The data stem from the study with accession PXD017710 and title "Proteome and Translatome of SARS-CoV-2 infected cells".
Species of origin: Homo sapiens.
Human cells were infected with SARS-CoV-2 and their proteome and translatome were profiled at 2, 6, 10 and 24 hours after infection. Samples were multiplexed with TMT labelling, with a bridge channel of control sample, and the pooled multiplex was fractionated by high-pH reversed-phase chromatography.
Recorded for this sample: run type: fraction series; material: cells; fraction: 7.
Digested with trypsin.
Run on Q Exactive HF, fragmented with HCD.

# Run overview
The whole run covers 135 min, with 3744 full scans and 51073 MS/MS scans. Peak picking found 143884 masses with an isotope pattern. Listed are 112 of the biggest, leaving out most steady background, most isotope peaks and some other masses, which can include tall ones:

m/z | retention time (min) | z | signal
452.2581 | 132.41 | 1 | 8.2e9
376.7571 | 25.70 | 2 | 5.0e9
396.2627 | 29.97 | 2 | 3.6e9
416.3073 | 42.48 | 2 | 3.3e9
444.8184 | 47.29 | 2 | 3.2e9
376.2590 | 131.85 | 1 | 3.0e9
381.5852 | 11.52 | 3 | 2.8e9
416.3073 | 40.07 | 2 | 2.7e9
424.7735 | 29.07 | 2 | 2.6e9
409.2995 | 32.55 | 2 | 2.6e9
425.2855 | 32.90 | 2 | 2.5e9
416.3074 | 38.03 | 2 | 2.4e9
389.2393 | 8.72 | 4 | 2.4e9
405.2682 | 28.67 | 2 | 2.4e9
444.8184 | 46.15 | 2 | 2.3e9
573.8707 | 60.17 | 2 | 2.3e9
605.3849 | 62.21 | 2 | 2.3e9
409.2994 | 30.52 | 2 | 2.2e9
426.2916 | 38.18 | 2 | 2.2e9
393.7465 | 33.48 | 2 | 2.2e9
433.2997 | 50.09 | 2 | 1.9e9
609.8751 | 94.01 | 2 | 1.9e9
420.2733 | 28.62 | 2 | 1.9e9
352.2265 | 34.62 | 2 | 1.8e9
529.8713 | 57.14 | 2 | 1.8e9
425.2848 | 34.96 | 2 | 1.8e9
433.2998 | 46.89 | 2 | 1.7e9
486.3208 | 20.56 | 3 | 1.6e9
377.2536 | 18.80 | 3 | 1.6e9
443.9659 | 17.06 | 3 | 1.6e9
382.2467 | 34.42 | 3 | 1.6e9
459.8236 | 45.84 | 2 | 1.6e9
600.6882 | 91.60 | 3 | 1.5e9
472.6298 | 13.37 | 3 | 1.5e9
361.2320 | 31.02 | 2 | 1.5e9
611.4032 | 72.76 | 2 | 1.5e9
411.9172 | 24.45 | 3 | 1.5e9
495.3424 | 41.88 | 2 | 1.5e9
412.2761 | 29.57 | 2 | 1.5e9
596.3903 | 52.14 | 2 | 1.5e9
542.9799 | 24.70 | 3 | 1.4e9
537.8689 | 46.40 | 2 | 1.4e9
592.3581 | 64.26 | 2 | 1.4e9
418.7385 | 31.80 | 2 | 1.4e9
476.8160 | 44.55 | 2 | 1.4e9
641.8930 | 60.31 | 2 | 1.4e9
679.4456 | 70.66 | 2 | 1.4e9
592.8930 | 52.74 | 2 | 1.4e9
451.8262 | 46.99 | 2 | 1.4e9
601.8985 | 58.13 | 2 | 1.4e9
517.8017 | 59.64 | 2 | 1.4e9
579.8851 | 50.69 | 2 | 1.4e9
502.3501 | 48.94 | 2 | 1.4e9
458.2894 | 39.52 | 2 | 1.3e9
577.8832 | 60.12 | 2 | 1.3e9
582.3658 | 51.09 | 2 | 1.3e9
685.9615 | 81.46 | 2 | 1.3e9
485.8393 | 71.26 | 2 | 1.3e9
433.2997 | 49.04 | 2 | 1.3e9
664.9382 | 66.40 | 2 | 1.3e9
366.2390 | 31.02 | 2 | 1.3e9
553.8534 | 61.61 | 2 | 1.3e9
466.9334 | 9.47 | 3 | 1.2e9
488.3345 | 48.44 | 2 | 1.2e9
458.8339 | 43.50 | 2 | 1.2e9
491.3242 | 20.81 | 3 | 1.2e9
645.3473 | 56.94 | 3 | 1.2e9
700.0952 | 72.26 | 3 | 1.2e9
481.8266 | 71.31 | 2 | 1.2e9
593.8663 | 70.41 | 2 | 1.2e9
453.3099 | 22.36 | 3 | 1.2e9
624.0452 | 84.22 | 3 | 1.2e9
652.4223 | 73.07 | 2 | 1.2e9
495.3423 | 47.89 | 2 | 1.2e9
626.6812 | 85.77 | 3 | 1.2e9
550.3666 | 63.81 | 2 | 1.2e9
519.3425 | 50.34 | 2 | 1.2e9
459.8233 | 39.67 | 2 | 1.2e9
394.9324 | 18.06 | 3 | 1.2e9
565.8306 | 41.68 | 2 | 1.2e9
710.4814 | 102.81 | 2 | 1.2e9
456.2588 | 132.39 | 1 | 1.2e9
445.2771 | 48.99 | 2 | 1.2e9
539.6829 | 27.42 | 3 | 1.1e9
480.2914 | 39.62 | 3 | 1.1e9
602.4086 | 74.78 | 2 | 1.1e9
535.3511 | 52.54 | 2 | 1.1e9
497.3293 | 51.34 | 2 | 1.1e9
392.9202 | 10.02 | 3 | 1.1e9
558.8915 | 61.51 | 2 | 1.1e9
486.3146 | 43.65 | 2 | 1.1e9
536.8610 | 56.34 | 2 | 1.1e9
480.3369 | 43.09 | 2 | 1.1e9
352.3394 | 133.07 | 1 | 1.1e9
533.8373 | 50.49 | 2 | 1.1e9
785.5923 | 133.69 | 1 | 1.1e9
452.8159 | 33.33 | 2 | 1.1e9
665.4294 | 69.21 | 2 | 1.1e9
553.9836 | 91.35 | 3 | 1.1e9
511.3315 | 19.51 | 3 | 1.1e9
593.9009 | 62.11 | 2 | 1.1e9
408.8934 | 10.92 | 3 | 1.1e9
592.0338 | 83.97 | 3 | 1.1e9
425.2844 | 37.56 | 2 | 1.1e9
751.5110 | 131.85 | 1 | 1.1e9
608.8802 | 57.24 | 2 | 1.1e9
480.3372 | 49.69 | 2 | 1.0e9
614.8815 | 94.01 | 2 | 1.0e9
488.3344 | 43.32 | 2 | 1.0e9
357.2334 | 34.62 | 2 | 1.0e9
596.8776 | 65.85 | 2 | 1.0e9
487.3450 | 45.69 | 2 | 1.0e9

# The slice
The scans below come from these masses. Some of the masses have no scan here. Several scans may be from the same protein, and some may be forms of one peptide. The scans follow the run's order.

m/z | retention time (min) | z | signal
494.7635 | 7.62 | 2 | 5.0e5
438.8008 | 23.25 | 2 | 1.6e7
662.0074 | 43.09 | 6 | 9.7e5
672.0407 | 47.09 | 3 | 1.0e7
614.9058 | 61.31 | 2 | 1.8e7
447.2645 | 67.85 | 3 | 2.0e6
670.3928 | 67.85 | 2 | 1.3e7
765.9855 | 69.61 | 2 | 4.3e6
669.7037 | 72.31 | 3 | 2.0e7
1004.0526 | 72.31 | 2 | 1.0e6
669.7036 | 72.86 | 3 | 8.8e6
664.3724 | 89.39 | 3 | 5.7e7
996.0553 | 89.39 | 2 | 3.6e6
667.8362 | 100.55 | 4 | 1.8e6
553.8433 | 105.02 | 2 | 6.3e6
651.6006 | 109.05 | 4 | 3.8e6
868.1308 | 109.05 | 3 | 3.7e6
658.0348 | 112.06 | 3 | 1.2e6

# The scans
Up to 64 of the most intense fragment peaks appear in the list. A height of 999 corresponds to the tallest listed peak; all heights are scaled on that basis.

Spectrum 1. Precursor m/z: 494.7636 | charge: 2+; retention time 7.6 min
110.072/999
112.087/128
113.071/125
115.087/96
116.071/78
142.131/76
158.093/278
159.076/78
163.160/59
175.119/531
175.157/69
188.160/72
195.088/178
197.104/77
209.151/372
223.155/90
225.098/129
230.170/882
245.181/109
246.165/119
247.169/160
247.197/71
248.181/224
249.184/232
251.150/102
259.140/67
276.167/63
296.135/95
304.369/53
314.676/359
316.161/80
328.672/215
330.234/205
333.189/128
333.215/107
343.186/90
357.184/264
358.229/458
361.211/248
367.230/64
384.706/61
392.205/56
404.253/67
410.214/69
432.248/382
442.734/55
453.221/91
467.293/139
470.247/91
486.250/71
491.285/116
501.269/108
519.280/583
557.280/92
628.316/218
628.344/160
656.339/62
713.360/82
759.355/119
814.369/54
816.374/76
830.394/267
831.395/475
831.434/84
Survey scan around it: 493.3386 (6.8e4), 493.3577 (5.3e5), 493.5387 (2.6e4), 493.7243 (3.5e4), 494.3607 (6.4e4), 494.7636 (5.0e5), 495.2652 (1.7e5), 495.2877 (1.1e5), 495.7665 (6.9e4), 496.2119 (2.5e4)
Fragment matches:
- imm H, 110.072
- imm R-17, 112.087
- y1-17, 158.093
- int(AS), 159.076
- y1, 175.119
- int(HG), 195.088
- int(SH-28), 197.104
- int(SH), 225.098
- intact tag, 230.170
- y2-17, 259.140
- y2, 276.167
- int(ASH), 296.135
- y3-17, 316.161
- b4(2+), 328.672
- y3, 333.189
- a1, 333.215
- b5(2+), 357.184
- b1, 361.211
- a2, 404.253
- b2, 432.248
- y4-17, 453.221
- y4, 470.247
- precursor-17(2+), 486.250
- a3, 491.285
- b3-18, 501.269
- b3, 519.280
- y5, 557.280
- y6, 628.316
- a4, 628.344
- b4, 656.339
- b5, 713.360
Proposed peptide: [TMT6plex]-MASHGTR
Confidence in the match: secure, 99%

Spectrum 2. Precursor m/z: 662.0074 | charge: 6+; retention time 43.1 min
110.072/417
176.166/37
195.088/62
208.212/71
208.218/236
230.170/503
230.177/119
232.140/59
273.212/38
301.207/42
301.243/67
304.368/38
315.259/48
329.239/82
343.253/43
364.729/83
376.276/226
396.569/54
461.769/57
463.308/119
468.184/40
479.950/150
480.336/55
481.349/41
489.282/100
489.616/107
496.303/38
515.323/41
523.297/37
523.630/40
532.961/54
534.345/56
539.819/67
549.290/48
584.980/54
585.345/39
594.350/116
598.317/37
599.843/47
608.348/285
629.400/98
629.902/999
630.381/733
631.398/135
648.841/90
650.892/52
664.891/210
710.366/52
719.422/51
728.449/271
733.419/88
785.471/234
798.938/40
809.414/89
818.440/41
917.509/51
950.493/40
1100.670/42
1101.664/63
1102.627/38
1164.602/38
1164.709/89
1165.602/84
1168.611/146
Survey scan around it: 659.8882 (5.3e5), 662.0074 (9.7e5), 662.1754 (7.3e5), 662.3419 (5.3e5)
Fragment matches:
- imm H, 110.072
- intact tag, 230.170
- y5(2+), 364.729
- y1, 376.276
- y7(2+), 461.769
- y2, 463.308
- b8(3+), 489.282
- b8(3+) iso1, 489.616
- b4(2+), 496.303
- b9(3+), 532.961
- y3, 534.345
- b5(2+), 539.819
- y10(2+), 598.317
- b6(2+), 608.348
- y4, 631.398
- y11(2+), 648.841
- b7(2+), 664.891
- b14(3+), 710.366
- y5, 728.449
- b8(2+), 733.419
- y6, 785.471
- b9(2+), 798.938
- b12(2+), 950.493
Proposed peptide: [TMT6plex]-K[TMT6plex]FEQSHLHMSSETQANNELTTN[Deamidated]GHGPPASK[TMT6plex] with an M+1 precursor
Confidence in the match: probable, 85%

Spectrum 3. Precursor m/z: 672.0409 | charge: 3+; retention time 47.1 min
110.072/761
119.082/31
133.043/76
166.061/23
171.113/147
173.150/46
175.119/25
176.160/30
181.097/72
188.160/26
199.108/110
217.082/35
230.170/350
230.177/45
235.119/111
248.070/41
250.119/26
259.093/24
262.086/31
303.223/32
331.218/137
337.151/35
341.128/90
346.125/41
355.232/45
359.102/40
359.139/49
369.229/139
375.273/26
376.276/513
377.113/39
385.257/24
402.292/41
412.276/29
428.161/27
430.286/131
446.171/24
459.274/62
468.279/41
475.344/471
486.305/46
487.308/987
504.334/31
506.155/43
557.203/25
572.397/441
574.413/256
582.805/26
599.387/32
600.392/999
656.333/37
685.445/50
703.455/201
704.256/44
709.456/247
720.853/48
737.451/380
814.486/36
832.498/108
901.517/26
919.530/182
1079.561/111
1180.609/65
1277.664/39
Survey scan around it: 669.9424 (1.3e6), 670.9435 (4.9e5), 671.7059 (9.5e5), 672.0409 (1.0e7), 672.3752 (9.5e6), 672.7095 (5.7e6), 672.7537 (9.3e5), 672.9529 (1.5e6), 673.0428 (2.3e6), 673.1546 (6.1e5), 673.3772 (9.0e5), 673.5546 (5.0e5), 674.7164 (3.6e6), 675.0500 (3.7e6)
Fragment matches:
- imm H, 110.072
- imm C(cam), 133.043
- int(GI), 171.113
- int(PT-18), 181.097
- int(PT), 199.108
- int(SE), 217.082
- intact tag, 230.170
- int(HP), 235.119
- int(C[Carbamidomethyl]S), 248.070
- int(EE), 259.093
- int(TC[Carbamidomethyl]), 262.086
- a1, 303.223
- b1, 331.218
- int(PTC[Carbamidomethyl]-18), 341.128
- int(SEE), 346.125
- int(C[Carbamidomethyl]SE-18), 359.102
- int(PTC[Carbamidomethyl]), 359.139
- b5(2+), 369.229
- y1, 376.276
- int(C[Carbamidomethyl]SE), 377.113
- a2, 402.292
- b2-18, 412.276
- b2, 430.286
- int(PTC[Carbamidomethyl]S), 446.171
- b7-18(2+), 459.274
- b7(2+), 468.279
- y2, 475.344
- b3, 487.308
- int(C[Carbamidomethyl]SEE), 506.155
- a4, 572.397
- y3, 574.413
- b9-18(2+), 582.805
- b4, 600.392
- b10(2+), 656.333
- y4-18, 685.445
- y4, 703.455
- int(PTC[Carbamidomethyl]SEE), 704.256
- a5, 709.456
- b11(2+), 720.853
- b5, 737.451
- y5-18, 814.486
- y5, 832.498
- y6-18, 901.517
- y6, 919.530
- y7, 1079.561
- y8, 1180.609
- y9, 1277.664
Proposed peptide: [TMT6plex]-TVGIHPTC[Carbamidomethyl]SEEVVK[TMT6plex]
Confidence in the match: secure, 99%

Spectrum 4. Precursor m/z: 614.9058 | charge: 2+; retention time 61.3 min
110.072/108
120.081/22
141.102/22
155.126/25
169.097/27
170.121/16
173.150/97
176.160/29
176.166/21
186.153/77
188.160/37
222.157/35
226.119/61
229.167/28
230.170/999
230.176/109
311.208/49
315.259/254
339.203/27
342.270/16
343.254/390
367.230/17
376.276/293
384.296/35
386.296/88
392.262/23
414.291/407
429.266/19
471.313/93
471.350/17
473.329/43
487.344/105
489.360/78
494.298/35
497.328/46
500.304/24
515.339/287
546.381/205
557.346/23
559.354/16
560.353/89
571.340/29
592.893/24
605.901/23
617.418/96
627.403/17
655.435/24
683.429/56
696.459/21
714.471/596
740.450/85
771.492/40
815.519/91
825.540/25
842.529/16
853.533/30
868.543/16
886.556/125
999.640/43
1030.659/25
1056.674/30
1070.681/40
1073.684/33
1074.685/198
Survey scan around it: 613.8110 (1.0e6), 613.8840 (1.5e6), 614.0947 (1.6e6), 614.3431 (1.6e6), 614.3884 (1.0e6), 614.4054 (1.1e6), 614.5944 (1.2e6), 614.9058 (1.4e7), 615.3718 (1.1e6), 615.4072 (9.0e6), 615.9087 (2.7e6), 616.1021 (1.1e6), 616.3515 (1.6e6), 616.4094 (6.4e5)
Fragment matches:
- int(PA-28), 141.102
- int(PA), 169.097
- int(PAG), 226.119
- intact tag, 230.170
- a1, 315.259
- int(PAGL), 339.203
- b1, 343.254
- y1, 376.276
- a2, 386.296
- b2, 414.291
- y2-18, 471.350
- a3, 487.344
- y2, 489.360
- b3-18, 497.328
- b3, 515.339
- y3, 546.381
- precursor-18(2+), 605.901
- y4, 617.418
- a5, 655.435
- b5, 683.429
- y5, 714.471
- b6, 740.450
- y6, 815.519
- a7, 825.540
- b7, 853.533
- y7-18, 868.543
- y7, 886.556
Proposed peptide: [TMT6plex]-LATPAGLK[TMT6plex]
Confidence in the match: secure, 99%

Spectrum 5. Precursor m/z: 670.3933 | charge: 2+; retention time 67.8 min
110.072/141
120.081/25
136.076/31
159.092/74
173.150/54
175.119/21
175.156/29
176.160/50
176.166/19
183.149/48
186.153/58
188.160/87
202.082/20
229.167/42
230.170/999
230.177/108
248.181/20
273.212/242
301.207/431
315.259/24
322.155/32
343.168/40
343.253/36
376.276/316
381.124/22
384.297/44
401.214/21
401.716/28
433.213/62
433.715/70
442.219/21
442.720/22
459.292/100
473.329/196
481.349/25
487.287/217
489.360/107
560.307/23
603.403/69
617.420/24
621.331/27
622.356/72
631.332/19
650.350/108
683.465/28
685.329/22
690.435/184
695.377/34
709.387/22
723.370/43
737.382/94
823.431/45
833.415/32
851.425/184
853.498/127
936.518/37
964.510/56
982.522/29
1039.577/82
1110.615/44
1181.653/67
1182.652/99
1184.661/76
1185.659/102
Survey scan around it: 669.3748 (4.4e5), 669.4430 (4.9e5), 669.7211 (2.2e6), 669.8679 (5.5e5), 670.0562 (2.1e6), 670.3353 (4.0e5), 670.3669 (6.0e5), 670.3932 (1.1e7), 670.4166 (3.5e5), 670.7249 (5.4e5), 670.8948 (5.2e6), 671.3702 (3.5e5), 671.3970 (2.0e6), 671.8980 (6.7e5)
Fragment matches:
- imm Y, 136.076
- imm W, 159.092
- int(SN), 202.082
- intact tag, 230.170
- a1, 273.212
- b1, 301.207
- y1, 376.276
- a2, 459.292
- b2, 487.287
- y2, 489.360
- y3, 603.403
- a3, 622.356
- b3, 650.350
- y4, 690.435
- a4, 709.387
- b4, 737.382
- a5, 823.431
- b5-18, 833.415
- b5, 851.425
- y5, 853.498
- a6, 936.518
- b6, 964.510
- y6, 1039.577
Proposed peptide: [TMT6plex]-AWYSNIK[TMT6plex]
Confidence in the match: secure, 99%

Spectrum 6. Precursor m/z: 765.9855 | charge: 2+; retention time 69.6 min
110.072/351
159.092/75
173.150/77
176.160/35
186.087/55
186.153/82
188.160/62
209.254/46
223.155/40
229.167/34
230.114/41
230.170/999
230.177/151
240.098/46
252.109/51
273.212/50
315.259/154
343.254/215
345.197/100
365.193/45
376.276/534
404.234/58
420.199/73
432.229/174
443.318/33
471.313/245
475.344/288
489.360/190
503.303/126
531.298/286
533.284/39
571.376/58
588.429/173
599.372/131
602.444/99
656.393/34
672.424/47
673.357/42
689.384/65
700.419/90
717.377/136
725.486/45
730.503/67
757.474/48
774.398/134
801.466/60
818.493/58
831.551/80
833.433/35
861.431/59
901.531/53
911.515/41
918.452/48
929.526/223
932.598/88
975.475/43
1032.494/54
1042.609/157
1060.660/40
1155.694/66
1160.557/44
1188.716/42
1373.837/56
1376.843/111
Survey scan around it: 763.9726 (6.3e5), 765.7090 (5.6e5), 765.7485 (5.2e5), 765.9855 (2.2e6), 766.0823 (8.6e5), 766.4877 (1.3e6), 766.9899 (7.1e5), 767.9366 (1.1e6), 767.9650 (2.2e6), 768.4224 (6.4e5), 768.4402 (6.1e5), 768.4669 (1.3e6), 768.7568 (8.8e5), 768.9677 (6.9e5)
Fragment matches:
- intact tag, 230.170
- a1, 315.259
- b1, 343.254
- y1, 376.276
- a2, 443.318
- b2, 471.313
- y2, 489.360
- a3, 571.376
- b3, 599.372
- y3, 602.444
- a4, 672.424
- b4, 700.419
- y4, 730.503
- precursor-17(2+), 757.474
- b5, 801.466
- y5, 831.551
- a6, 901.531
- b6-18, 911.515
- b6, 929.526
- y6, 932.598
- b7, 1042.609
- y7, 1060.660
- b8, 1155.694
- y8, 1188.716
Proposed peptide: [TMT6plex]-LQQTTQLIK[TMT6plex]
Confidence in the match: secure, 99%

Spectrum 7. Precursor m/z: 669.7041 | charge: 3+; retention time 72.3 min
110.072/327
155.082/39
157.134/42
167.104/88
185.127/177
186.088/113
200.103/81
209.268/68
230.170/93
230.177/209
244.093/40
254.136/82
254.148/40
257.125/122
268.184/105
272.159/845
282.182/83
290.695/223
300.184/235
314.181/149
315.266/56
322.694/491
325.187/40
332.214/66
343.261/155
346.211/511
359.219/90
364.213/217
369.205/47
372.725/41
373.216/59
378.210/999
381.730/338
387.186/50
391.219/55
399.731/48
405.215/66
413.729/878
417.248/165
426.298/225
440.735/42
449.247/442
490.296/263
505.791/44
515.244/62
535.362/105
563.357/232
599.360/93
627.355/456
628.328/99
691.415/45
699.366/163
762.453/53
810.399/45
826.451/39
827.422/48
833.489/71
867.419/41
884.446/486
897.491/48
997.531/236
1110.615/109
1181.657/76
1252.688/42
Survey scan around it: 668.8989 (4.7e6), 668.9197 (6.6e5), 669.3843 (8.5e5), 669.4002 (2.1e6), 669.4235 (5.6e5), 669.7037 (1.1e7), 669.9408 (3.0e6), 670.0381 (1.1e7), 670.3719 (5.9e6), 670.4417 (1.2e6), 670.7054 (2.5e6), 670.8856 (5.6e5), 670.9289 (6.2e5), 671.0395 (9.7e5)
Fragment matches:
- imm H, 110.072
- int(QA), 200.103
- intact tag, 230.170
- int(QD), 244.093
- b3(2+), 314.181
- a1, 315.266
- b1, 343.261
- b4-18(2+), 369.205
- b4(2+), 378.210
- b5-17(2+), 405.215
- b5(2+), 413.729
- b2-64, 426.298
- b6-17(2+), 440.735
- b6(2+), 449.247
- b2, 490.296
- b7(2+), 505.791
- b3-64, 563.357
- a3, 599.360
- b3, 627.355
- b4-64, 691.415
- b5-64, 762.453
- y8-17, 810.399
- b5, 826.451
- y8, 827.422
- b6-64, 833.489
- y9-17, 867.419
- y9, 884.446
- b6, 897.491
- y10, 997.531
- y11, 1110.615
- y12, 1181.657
- y13, 1252.688
Proposed peptide: [TMT6plex]-LM[Oxidation]HQAALLGGLIQDAPN
Confidence in the match: secure, 99%

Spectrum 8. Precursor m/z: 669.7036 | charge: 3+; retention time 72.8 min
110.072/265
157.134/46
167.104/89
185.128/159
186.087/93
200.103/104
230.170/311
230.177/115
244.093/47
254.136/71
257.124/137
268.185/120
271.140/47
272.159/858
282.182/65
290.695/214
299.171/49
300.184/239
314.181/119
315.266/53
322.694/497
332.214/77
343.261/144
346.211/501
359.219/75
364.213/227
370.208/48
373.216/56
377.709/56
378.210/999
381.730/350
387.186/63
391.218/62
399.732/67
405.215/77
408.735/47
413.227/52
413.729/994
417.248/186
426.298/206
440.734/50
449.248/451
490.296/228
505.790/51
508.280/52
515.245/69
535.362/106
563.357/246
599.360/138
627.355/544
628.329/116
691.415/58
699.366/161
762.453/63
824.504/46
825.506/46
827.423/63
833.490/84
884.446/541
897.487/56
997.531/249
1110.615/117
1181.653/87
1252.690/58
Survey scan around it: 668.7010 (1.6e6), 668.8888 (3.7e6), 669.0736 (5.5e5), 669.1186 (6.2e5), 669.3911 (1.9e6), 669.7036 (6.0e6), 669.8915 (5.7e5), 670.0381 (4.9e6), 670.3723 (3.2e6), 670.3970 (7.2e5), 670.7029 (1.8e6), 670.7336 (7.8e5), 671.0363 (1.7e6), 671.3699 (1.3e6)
The same precursor as scan 7. Recurring here: that scan's b6(2+), b7(2+), y8, y9, y10, y11, y12 and y13.
Fragment matches:
- imm H, 110.072
- int(QA), 200.103
- intact tag, 230.170
- int(QD), 244.093
- int(QAA), 271.140
- b3(2+), 314.181
- a1, 315.266
- b1, 343.261
- b4(2+), 378.210
- b5-17(2+), 405.215
- b5(2+), 413.729
- b2-64, 426.298
- b6-17(2+), 440.734
- b6(2+), 449.248
- b2, 490.296
- b7(2+), 505.790
- b3-64, 563.357
- a3, 599.360
- b3, 627.355
- b4-64, 691.415
- b5-64, 762.453
- y8, 827.423
- b6-64, 833.490
- y9, 884.446
- b6, 897.487
- y10, 997.531
- y11, 1110.615
- y12, 1181.653
- y13, 1252.690
Proposed peptide: [TMT6plex]-LM[Oxidation]HQAALLGGLIQDAPN
Confidence in the match: secure, 99%

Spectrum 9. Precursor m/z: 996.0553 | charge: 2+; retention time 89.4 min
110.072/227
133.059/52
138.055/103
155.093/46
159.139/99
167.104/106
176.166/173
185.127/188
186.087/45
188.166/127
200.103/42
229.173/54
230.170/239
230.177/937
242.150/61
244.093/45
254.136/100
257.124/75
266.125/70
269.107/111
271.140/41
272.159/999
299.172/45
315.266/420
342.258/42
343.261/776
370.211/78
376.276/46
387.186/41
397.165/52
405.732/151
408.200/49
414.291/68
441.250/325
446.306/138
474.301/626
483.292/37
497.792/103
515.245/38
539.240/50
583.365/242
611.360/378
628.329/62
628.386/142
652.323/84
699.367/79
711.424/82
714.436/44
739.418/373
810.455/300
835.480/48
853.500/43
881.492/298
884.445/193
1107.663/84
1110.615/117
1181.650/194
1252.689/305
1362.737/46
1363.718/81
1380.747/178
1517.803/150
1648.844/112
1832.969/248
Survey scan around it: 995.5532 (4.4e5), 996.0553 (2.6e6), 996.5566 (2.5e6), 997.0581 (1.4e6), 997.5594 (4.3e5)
Compared with scan 8, the neutral mass is about 15.99 Da lighter. Shared peaks include that scan's b1, y9, y11, y12 and y13. Moved by the same mass: that scan's b2 to 474.301, b3 to 611.360, b6 to 881.492.
Fragment matches:
- imm H, 110.072
- y1, 133.059
- int(AL), 185.127
- int(QA), 200.103
- intact tag, 230.170
- int(IQ), 242.150
- int(QD), 244.093
- int(HQ), 266.125
- int(MH), 269.107
- int(QAA), 271.140
- b1, 343.261
- int(MHQ), 397.165
- int(HQAA), 408.200
- a2, 446.306
- b2, 474.301
- a3, 583.365
- b3, 611.360
- b4, 739.418
- b5, 810.455
- b6, 881.492
- y9, 884.445
- b8, 1107.663
- y11, 1110.615
- y12, 1181.650
- y13, 1252.689
- y14-18, 1362.737
- y14-17, 1363.718
- y14, 1380.747
- y15, 1517.803
- y16, 1648.844
Proposed peptide: [TMT6plex]-LMHQAALLGGLIQDAPN
Confidence in the match: secure, 99%

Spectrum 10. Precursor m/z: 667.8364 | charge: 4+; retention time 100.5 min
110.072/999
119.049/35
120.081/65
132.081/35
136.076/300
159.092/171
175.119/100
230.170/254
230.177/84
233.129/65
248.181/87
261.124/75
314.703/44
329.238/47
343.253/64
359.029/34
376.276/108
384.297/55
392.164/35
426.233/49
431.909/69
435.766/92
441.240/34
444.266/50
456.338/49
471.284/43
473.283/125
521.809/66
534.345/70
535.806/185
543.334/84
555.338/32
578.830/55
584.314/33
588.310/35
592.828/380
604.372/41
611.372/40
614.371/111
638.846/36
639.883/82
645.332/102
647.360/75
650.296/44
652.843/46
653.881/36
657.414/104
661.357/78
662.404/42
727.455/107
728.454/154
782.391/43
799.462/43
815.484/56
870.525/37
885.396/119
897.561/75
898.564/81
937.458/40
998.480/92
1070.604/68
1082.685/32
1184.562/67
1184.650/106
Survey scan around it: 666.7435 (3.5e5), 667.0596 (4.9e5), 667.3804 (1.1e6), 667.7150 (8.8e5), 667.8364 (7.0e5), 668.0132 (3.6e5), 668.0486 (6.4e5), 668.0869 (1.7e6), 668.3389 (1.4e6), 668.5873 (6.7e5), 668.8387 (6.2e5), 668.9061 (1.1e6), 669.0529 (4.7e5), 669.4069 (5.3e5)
Fragment matches:
- imm H, 110.072
- imm Y, 136.076
- imm W, 159.092
- y1, 175.119
- intact tag, 230.170
- int(PY-28), 233.129
- int(PY), 261.124
- b3(2+), 314.703
- int(MPY), 392.164
- b5(2+), 435.766
- b9(3+), 441.240
- b6(2+), 471.284
- b7(2+), 535.806
- b8-17(2+), 584.314
- b8(2+), 592.828
- b3-17, 611.372
- y5-17, 650.296
- b9-17(2+), 652.843
- b9(2+), 661.357
- b5, 870.525
- y7, 885.396
- y8, 998.480
- b7, 1070.604
- y9, 1184.562
- b8, 1184.650
Proposed peptide: [TMT6plex]-RLEIEAENHYWLSMPYMTR
Confidence in the match: secure, 99%

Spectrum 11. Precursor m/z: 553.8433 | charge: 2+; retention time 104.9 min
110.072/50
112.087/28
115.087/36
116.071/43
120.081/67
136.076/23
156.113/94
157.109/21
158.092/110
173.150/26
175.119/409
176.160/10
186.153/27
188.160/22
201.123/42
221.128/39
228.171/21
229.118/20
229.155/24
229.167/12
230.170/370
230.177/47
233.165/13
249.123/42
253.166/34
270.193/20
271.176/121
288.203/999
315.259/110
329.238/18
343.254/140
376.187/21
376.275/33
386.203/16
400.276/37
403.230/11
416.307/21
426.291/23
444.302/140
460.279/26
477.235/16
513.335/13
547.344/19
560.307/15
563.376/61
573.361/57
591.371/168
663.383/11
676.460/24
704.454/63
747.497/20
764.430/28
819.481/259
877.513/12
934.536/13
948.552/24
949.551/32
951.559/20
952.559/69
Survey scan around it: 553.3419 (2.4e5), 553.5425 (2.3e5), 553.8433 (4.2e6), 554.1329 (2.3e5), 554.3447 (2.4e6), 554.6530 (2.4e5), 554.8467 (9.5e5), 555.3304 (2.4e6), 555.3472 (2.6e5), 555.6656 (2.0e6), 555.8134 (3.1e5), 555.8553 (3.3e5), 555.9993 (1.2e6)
Fragment matches:
- imm R-17, 112.087
- imm F, 120.081
- y1-18, 157.109
- y1-17, 158.092
- y1, 175.119
- int(LD-28), 201.123
- int(TF-28), 221.128
- int(LD), 229.118
- intact tag, 230.170
- int(TF), 249.123
- y2-18, 270.193
- y2-17, 271.176
- y2, 288.203
- a1, 315.259
- b1, 343.254
- int(FLD), 376.187
- y3-17, 386.203
- y3, 403.230
- a2, 416.307
- b2-18, 426.291
- b2, 444.302
- int(TFLD), 477.235
- a3, 563.376
- b3-18, 573.361
- b3, 591.371
- y5, 663.383
- a4, 676.460
- b4, 704.454
- y6, 764.430
- b5, 819.481
Proposed peptide: [TMT6plex]-LTFLDLR
Confidence in the match: secure, 99%

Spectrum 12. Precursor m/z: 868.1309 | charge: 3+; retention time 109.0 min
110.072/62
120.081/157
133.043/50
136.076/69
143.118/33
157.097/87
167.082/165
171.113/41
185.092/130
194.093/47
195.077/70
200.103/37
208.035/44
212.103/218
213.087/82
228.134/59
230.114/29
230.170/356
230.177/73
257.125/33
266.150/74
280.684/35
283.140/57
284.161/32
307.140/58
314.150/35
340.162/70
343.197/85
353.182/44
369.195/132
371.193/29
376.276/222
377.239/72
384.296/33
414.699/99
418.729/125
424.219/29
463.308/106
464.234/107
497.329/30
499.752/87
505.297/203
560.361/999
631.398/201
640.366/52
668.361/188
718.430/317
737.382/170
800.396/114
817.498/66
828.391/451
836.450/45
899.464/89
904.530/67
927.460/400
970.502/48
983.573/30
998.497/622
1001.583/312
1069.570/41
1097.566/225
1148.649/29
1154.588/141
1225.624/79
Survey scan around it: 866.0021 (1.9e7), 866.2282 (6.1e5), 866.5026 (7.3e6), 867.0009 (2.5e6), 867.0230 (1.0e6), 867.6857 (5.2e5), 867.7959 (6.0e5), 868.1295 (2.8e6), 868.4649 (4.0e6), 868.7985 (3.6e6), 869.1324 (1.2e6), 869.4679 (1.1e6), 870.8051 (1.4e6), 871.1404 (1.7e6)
Fragment matches:
- imm F, 120.081
- imm C(cam), 133.043
- imm Y, 136.076
- int(VA-28), 143.118
- int(VG), 157.097
- int(PS-18), 167.082
- int(VA), 171.113
- int(PS), 185.092
- int(AQ), 200.103
- int(QT-18), 212.103
- int(AVG), 228.134
- int(QT), 230.114
- intact tag, 230.170
- int(GAQ), 257.125
- int(PSV-18), 266.150
- y3(2+), 280.684
- int(PSV), 284.161
- int(PSVS), 371.193
- y1, 376.276
- b1, 377.239
- y2, 463.308
- b2, 505.297
- y3, 560.361
- y4, 631.398
- a3, 640.366
- b3, 668.361
- y5, 718.430
- a4, 800.396
- y6, 817.498
- b4, 828.391
- a5, 899.464
- y7, 904.530
- b5, 927.460
- a6, 970.502
- y8-18, 983.573
- b6, 998.497
- y8, 1001.583
- a7, 1069.570
- b7, 1097.566
- y9, 1148.649
- b8, 1154.588
- b9, 1225.624
Proposed peptide: [TMT6plex]-FQYC[Carbamidomethyl]VAVGAQTFPSVSAPSK[TMT6plex]
Confidence in the match: secure, 99%

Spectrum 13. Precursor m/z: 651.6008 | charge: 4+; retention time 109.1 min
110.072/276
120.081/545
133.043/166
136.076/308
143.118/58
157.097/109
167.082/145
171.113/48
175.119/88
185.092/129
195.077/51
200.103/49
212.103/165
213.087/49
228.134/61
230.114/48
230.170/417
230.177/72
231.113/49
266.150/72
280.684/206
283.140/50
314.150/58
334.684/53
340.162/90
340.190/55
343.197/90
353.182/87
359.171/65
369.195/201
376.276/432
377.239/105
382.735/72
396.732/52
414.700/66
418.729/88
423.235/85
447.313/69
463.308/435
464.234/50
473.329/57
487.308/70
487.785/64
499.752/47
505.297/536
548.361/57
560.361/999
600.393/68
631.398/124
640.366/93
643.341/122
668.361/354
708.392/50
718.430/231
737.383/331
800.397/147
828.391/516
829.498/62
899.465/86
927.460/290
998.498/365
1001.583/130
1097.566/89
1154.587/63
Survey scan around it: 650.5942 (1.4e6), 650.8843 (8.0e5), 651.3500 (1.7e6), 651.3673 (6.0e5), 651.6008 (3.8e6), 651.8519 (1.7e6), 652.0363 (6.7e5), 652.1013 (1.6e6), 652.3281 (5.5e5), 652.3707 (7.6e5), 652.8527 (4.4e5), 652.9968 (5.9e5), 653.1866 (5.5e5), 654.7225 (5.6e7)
Fragment matches:
- imm F, 120.081
- imm C(cam), 133.043
- imm Y, 136.076
- int(VA-28), 143.118
- int(VG), 157.097
- int(PS-18), 167.082
- int(VA), 171.113
- int(PS), 185.092
- int(AQ), 200.103
- int(QT-18), 212.103
- int(AVG), 228.134
- int(QT), 230.114
- intact tag, 230.170
- y3(2+), 280.684
- y1, 376.276
- b1, 377.239
- y2, 463.308
- b2, 505.297
- y3, 560.361
- y4, 631.398
- a3, 640.366
- b3, 668.361
- y5, 718.430
- a4, 800.397
- b4, 828.391
- a5, 899.465
- b5, 927.460
- b6, 998.498
- y8, 1001.583
- b7, 1097.566
- b8, 1154.587
Proposed peptide: [TMT6plex]-FQYC[Carbamidomethyl]VAVGAQTFPSVSAPSK[TMT6plex] with an M+1 precursor
Confidence in the match: secure, 99%

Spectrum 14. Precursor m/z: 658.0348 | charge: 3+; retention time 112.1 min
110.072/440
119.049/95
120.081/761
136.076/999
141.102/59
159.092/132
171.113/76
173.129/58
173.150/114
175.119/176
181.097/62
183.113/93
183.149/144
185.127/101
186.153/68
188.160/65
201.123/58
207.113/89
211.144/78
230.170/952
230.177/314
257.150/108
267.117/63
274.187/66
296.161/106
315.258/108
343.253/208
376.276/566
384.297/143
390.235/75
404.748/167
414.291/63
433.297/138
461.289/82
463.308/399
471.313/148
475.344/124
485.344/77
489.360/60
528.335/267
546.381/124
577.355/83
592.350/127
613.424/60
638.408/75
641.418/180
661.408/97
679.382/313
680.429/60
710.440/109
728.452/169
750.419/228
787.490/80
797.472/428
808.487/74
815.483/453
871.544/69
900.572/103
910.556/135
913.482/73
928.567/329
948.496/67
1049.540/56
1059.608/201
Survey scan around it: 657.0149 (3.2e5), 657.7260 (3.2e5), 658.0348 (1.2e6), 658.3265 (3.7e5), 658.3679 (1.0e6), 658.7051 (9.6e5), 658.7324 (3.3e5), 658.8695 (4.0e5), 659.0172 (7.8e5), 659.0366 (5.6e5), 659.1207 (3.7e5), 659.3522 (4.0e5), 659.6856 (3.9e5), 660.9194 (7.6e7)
Fragment matches:
- imm Y, 136.076
- int(GL), 171.113
- int(LS-28), 173.129
- int(LS-18), 183.113
- int(LS), 201.123
- intact tag, 230.170
- a1, 315.258
- b1, 343.253
- y1, 376.276
- y2, 463.308
- b2, 471.313
- b3, 528.335
- y3, 592.350
- a4, 613.424
- b4, 641.418
- y4, 679.382
- b5-18, 710.440
- b5, 728.452
- y5, 750.419
- a6, 787.490
- b6-18, 797.472
- b6, 815.483
- a7, 900.572
- b7-18, 910.556
- y6, 913.482
- b7, 928.567
- b8, 1059.608
Proposed peptide: [TMT6plex]-LQGLSSLMYASESK[TMT6plex]
Confidence in the match: secure, 99%

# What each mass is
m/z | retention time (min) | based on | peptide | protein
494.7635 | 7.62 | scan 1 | [TMT6plex]-MASHGTR | TXNRD2
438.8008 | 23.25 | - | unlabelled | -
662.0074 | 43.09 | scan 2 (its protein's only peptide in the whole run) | [TMT6plex]-K[TMT6plex]FEQSHLHMSSETQANNELTTN[Deamidated]GHGPPASK[TMT6plex] with an M+1 precursor | POLD3 (rests on one peptide)
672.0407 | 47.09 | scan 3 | [TMT6plex]-TVGIHPTC[Carbamidomethyl]SEEVVK[TMT6plex] | TXNRD2
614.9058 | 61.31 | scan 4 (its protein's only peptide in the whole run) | [TMT6plex]-LATPAGLK[TMT6plex] | POLD3 (rests on one peptide)
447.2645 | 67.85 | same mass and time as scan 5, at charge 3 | [TMT6plex]-AWYSNIK[TMT6plex] | TBC1D5
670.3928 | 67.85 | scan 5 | [TMT6plex]-AWYSNIK[TMT6plex] | TBC1D5
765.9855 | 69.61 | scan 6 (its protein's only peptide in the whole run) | [TMT6plex]-LQQTTQLIK[TMT6plex] | TXLNG (rests on one peptide)
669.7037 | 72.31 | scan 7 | [TMT6plex]-LM[Oxidation]HQAALLGGLIQDAPN | TXNRD2
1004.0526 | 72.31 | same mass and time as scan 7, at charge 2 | [TMT6plex]-LM[Oxidation]HQAALLGGLIQDAPN | TXNRD2
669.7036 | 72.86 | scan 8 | [TMT6plex]-LM[Oxidation]HQAALLGGLIQDAPN | TXNRD2
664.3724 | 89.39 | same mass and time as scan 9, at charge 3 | [TMT6plex]-LMHQAALLGGLIQDAPN | TXNRD2
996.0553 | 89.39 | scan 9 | [TMT6plex]-LMHQAALLGGLIQDAPN | TXNRD2
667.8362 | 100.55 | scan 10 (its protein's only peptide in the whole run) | [TMT6plex]-RLEIEAENHYWLSMPYMTR | MRPL57 (rests on one peptide)
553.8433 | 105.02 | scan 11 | [TMT6plex]-LTFLDLR | LRRC40
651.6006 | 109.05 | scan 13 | [TMT6plex]-FQYC[Carbamidomethyl]VAVGAQTFPSVSAPSK[TMT6plex] with an M+1 precursor | ADAR
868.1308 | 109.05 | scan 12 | [TMT6plex]-FQYC[Carbamidomethyl]VAVGAQTFPSVSAPSK[TMT6plex] | ADAR
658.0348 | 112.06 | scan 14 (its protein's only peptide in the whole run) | [TMT6plex]-LQGLSSLMYASESK[TMT6plex] | TTC39C (rests on one peptide)

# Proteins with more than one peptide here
- Scans 1, 3, 7, 8 and 9: 3 peptides of Thioredoxin reductase 2, mitochondrial (TXNRD2, Q9NNW7). These scans cover residues 96-112, 268-274 and 493-506 of its 524 residues.
- Scans 2 and 4: 2 peptides of DNA polymerase delta subunit 3 (POLD3, Q15054). These scans cover residues 154-183 and 275-282 of its 466 residues.